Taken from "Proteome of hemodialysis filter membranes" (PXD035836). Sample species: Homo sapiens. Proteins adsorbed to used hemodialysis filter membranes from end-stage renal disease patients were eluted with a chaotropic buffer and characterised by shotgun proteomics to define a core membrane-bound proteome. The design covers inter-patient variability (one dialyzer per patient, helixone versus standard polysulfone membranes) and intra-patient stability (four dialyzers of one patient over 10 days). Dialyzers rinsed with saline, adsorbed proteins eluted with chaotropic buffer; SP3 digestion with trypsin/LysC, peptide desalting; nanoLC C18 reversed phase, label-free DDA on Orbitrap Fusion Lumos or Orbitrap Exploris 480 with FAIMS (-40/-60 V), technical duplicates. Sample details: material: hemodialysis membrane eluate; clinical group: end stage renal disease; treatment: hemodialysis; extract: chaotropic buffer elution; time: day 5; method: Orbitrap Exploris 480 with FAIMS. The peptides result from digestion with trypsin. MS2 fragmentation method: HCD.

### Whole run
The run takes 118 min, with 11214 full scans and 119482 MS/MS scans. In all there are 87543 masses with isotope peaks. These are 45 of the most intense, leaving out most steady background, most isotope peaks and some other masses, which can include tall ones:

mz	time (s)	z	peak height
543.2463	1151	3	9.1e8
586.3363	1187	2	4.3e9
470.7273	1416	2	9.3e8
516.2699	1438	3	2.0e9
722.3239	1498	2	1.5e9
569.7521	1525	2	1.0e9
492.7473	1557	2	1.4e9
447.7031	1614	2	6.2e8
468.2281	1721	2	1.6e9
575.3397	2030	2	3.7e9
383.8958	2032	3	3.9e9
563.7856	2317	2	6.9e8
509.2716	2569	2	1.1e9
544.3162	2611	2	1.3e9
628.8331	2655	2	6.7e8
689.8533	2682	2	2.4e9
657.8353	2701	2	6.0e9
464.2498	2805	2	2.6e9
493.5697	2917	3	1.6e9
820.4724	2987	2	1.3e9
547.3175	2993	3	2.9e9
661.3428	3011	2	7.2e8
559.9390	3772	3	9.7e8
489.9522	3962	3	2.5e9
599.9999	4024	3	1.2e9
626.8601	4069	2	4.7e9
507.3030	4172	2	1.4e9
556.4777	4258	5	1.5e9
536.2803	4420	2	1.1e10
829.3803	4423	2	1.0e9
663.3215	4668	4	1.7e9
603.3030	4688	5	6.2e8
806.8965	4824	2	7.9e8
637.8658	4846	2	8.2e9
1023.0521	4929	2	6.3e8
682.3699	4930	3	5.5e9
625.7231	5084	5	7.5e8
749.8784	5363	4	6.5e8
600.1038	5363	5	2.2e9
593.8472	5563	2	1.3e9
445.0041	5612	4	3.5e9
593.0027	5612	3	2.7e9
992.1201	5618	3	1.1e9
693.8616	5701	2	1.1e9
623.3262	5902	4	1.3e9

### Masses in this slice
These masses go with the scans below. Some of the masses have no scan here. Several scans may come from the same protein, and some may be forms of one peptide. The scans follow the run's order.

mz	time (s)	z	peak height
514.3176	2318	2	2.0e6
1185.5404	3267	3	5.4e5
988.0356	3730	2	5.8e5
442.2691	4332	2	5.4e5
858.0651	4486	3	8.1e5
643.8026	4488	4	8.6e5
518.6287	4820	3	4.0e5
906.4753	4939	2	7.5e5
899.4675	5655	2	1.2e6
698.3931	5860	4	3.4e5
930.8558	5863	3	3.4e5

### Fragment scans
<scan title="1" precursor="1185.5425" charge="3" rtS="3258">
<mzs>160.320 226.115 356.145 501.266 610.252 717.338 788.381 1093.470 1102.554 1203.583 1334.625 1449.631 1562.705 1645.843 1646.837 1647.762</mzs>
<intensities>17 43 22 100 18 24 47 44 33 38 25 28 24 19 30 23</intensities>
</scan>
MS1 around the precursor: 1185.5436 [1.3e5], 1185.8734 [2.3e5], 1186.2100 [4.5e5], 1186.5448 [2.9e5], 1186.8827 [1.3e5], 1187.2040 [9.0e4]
Fragment annotation: 501.266 -> y5; 717.338 -> y7 +SE; 788.381 -> y8 +A; 1102.554 -> y11 +SQV; 1203.583 -> y12 +T; 1334.625 -> y13 +M; 1093.470 -> b9; 1647.762 -> y30-NH3^2+; 356.145 -> PEE internal
Proposed sequence: ENENIHNQNPEELC(cam)TSPTLMTSQVASEPGEAK
ID confidence: weak, 60%
Close rivals: none in contention

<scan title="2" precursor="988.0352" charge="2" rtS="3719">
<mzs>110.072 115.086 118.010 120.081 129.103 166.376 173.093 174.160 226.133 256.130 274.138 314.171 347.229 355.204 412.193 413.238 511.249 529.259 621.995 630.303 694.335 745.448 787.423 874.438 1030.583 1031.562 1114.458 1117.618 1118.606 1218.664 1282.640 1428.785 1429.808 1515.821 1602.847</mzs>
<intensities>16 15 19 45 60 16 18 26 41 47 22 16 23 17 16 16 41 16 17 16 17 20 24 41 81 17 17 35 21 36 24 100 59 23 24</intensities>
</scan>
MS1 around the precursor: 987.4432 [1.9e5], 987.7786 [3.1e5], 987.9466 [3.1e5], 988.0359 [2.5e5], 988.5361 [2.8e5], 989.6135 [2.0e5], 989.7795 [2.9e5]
Fragment annotation: 347.229 -> y3 +SLK; 745.448 -> y7; 1030.583 -> y10 +PTS; 1117.618 -> y11 +S; 1218.664 -> y12 +T; 1428.785 -> y14 +PL; 1515.821 -> y15 +S; 1602.847 -> y16 +S; 173.093 -> b2 +TA; 274.138 -> b3 +T; 129.103 -> y1-H2O; 256.130 -> b3-H2O; 355.204 -> b4-H2O; 529.259 -> b6-H2O
Proposed sequence: TATVSSPLTSPTSPSTLSLK
ID confidence: very strong, 99%
Close rivals: none in contention

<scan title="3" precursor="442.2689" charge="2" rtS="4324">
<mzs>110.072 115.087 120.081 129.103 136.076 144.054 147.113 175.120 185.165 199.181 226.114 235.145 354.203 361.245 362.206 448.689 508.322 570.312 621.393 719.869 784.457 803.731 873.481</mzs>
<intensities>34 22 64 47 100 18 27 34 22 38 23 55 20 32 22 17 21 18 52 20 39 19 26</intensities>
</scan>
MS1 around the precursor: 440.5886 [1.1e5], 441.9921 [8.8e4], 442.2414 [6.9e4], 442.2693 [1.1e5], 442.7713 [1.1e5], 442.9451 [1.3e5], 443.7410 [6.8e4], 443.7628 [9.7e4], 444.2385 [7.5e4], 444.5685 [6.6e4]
Fragment annotation: 147.113 -> y1 +K; 361.245 -> y3 +TI; 508.322 -> y4 +F; 621.393 -> y5 +L; 784.457 -> y6 +Y; 129.103 -> y1-H2O; 235.145 -> a2; 362.206 -> LFT internal; 120.081 -> imm F; 136.076 -> imm Y
Proposed sequence: VYLFTIK
ID confidence: strong, 90%
Close rivals: none in contention

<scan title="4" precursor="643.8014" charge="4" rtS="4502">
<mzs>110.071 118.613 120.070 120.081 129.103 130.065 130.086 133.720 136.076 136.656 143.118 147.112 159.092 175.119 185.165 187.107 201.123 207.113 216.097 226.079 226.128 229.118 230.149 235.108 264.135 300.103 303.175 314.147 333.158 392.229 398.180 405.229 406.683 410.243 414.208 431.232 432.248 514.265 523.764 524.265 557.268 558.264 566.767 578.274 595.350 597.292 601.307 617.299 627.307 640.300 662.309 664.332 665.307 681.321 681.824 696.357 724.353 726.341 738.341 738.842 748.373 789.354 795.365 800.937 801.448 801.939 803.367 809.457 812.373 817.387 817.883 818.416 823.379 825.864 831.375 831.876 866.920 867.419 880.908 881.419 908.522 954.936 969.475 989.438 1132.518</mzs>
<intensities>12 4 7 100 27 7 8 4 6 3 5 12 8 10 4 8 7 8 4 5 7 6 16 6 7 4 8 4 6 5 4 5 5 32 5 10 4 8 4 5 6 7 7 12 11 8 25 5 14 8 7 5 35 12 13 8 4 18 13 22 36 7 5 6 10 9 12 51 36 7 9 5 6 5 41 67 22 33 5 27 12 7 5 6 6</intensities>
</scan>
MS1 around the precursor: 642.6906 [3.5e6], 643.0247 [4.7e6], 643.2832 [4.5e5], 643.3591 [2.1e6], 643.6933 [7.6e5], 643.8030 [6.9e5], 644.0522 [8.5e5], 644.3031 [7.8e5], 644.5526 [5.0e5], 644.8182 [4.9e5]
Fragment annotation: 175.119 -> y1 +R; 303.175 -> y2 +Q; 431.232 -> y3 +Q; 578.274 -> y4 +M(ox); 665.307 -> y5 +S; 333.158 -> y5^2+; 812.373 -> y6 +F; 406.683 -> y6^2+; 557.268 -> b5; 523.764 -> b8^2+ +RFW; 681.321 -> b10^2+ +WE; 738.341 -> b11^2+ +N; 831.375 -> b13^2+ +EG; 880.908 -> b14^2+ +V; 414.208 -> y3-NH3; 601.307 -> y5-CH4SO; 748.373 -> y6-CH4SO; 398.180 -> y6-NH3^2+; 989.438 -> b16-NH3^2+; 120.081 -> imm F; 159.092 -> imm W; 524.265 -> b8^2+ isotope; 681.824 -> b10^2+ isotope; 738.842 -> b11^2+ isotope; 831.876 -> b13^2+ isotope
Proposed sequence: LRDGDRFWWENEGVFSM(ox)QQR
ID confidence: very strong, 99%
Close rivals: none in contention

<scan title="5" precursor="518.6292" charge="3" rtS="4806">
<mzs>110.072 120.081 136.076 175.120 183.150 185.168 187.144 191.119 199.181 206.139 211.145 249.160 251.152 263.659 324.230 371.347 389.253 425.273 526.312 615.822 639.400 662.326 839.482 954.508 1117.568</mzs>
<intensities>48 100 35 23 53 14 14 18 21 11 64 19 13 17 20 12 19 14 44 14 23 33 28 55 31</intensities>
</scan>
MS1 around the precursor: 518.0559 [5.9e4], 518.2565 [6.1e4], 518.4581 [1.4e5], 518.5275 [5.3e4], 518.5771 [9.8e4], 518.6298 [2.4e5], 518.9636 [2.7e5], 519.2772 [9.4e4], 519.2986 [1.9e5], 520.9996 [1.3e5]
Fragment annotation: 175.120 -> y1 +R; 389.253 -> y3 +LT; 526.312 -> y4 +H; 263.659 -> y4^2+; 639.400 -> y5 +I; 839.482 -> y7 +AE; 954.508 -> y8 +D; 1117.568 -> y9 +Y; 211.145 -> b2 +IP; 324.230 -> b3 +L; 183.150 -> a2; 251.152 -> IH internal; 110.072 -> imm H; 136.076 -> imm Y
Proposed sequence: IPLLYDAEIHLTR
ID confidence: very strong, 99%
Close rivals: none in contention

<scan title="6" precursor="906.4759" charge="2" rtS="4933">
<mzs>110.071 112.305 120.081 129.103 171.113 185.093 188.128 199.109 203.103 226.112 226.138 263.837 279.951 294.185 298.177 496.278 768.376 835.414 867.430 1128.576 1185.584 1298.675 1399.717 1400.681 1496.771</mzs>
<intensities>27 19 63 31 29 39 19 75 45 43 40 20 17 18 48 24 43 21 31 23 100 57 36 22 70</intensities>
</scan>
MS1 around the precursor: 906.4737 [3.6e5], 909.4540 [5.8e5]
Fragment annotation: 768.376 -> y6; 867.430 -> y7 +V; 1128.576 -> y9 +FN; 1185.584 -> y10 +G; 1298.675 -> y11 +I; 1399.717 -> y12 +T; 1496.771 -> y13 +P; 203.103 -> b2 +TT; 129.103 -> y1-H2O; 185.093 -> b2-H2O; 298.177 -> b3-H2O; 496.278 -> b5-H2O; 171.113 -> IG internal; 199.109 -> PT internal; 120.081 -> imm F
Proposed sequence: TTIPTIGFNVETVEYK
ID confidence: very strong, 99%
Close rivals: none in contention

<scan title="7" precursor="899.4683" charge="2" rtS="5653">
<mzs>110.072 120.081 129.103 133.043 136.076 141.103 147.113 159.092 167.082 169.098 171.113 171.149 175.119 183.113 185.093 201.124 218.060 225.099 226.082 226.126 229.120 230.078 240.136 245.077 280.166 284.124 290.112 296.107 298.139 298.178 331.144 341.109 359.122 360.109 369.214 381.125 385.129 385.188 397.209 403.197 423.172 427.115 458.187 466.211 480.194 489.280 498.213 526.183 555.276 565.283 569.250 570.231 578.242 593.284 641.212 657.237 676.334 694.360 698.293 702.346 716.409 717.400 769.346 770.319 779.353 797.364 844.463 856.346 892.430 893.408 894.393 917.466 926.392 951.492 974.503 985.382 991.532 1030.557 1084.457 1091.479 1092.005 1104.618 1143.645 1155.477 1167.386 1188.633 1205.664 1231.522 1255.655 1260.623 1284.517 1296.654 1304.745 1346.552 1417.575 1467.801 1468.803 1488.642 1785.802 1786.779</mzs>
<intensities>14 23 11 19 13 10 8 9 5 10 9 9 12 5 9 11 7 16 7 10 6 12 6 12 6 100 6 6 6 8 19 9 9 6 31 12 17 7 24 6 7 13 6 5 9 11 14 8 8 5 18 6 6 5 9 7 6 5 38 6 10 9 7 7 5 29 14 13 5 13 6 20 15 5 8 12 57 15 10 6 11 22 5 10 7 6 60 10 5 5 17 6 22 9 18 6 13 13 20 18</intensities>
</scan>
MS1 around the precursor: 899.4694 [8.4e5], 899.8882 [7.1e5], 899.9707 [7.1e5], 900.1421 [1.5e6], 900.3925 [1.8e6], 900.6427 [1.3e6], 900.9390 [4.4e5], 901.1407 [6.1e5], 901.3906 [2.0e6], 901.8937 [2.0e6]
Fragment annotation: 175.119 -> y1 +R; 489.280 -> y4 +SNL; 716.409 -> y6 +NI; 844.463 -> y7 +Q; 991.532 -> y8 +F; 1104.618 -> y9 +I; 1205.664 -> y10 +T; 1304.745 -> y11 +V; 1467.801 -> y12 +Y; 171.113 -> b2 +IG; 331.144 -> b3 +C(cam); 593.284 -> b5 +YV; 974.503 -> y8-NH3; 1188.633 -> y10-NH3; 565.283 -> a5; 381.125 -> GC(cam)Y internal; 423.172 -> C(cam)YV internal; 480.194 -> GC(cam)YV internal; 120.081 -> imm F; 133.043 -> imm C(cam); 136.076 -> imm Y
Proposed sequence: IGC(cam)YVTIFQNISNLR
ID confidence: very strong, 99%
Close rivals: none in contention

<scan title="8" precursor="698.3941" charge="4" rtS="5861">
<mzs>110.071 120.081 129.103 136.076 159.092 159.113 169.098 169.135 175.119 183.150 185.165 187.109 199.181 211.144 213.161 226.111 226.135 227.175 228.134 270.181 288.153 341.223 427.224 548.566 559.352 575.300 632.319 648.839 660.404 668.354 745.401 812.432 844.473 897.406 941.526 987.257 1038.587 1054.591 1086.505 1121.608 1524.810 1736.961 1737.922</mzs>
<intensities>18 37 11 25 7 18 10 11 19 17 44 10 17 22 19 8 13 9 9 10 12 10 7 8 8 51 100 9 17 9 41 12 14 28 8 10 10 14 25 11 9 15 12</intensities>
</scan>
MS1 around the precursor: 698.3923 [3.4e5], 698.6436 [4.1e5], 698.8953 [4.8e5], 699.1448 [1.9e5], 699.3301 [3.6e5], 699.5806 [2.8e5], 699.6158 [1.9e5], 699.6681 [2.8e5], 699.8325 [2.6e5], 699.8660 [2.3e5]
Fragment annotation: 175.119 -> y1 +R; 575.300 -> y5; 288.153 -> y5^2+; 632.319 -> y6 +G; 745.401 -> y7 +L; 844.473 -> y8 +V; 213.161 -> b2 +IV; 270.181 -> b3 +G; 341.223 -> b4 +A; 812.432 -> b14^2+; 1736.961 -> b15 +L; 185.165 -> a2; 183.150 -> LP-CO internal; 199.181 -> II-CO internal; 211.144 -> LP internal; 227.175 -> II internal; 228.134 -> VQ internal; 136.076 -> imm Y
Proposed sequence: IVGAMVQIITYRDYLPLVLGPTAMR
ID confidence: strong, 90%
Close rivals: none in contention

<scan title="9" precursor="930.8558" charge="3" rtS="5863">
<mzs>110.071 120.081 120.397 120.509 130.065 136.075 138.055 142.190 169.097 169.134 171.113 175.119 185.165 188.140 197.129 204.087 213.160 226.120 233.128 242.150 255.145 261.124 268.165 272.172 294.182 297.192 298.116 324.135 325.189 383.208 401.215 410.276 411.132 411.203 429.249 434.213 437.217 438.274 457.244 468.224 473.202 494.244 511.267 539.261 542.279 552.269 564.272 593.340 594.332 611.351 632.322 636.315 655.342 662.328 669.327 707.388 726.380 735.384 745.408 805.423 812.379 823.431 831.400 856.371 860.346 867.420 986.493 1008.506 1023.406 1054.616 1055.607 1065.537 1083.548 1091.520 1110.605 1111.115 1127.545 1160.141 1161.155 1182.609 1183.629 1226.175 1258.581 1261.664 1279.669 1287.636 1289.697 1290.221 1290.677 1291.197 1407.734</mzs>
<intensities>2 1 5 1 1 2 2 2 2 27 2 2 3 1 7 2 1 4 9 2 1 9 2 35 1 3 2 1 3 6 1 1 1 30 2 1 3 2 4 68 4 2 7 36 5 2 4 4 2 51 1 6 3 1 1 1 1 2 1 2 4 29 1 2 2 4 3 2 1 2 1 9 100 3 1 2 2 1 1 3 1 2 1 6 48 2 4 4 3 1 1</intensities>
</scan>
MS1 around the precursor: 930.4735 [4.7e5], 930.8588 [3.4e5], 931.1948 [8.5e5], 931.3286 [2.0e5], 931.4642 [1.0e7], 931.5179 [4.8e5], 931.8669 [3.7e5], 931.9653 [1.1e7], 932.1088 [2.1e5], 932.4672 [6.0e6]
Same neutral mass as scan 8, at another charge and at about the same time. The peaks in common include that scan's b2, y1, y6 and y7.
Fragment annotation: 175.119 -> y1 +R; 632.322 -> y6; 745.408 -> y7 +L; 1054.616 -> y10 +PLV; 1110.605 -> y19^2+; 1160.141 -> y20^2+ +V; 1289.697 -> y23^2+ +GAM; 213.160 -> b2 +IV; 185.165 -> a2; 136.075 -> imm Y; 1111.115 -> y19^2+ isotope
Proposed sequence: IVGAMVQIITYRDYLPLVLGPTAMR
ID confidence: strong, 90%
Close rivals: none in contention

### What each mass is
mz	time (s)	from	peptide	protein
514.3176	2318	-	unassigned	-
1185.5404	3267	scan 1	ENENIHNQNPEELC(cam)TSPTLMTSQVASEPGEAK (uncertain)	BIN2, if the peptide is right
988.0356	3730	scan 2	TATVSSPLTSPTSPSTLSLK	BIN2
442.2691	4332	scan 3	VYLFTIK	ITGA2
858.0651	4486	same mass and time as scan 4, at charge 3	LRDGDRFWWENEGVFSM(ox)QQR	MPO
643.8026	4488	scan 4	LRDGDRFWWENEGVFSM(ox)QQR	MPO
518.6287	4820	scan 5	IPLLYDAEIHLTR	ITGA2
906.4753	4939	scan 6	TTIPTIGFNVETVEYK	ARF1 (or a close relative)
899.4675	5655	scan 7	IGC(cam)YVTIFQNISNLR	BIN2
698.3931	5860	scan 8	IVGAMVQIITYRDYLPLVLGPTAMR	MPO
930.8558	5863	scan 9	IVGAMVQIITYRDYLPLVLGPTAMR	MPO

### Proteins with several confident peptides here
- Scans 2 and 7: 2 peptides of Bridging integrator 2 (BIN2, Q9UBW5). These scans cover residues 203-217 and 268-287 of its 565 residues. Scan 1 may belong here too.
- Scans 3 and 5: 2 peptides of Integrin alpha-2 (ITGA2, P17301). These scans cover residues 527-533 and 930-942 of its 1181 residues.
- Scans 4, 8 and 9: 2 peptides of Myeloperoxidase (MPO, P05164). These scans cover residues 449-473 and 672-691 of its 745 residues.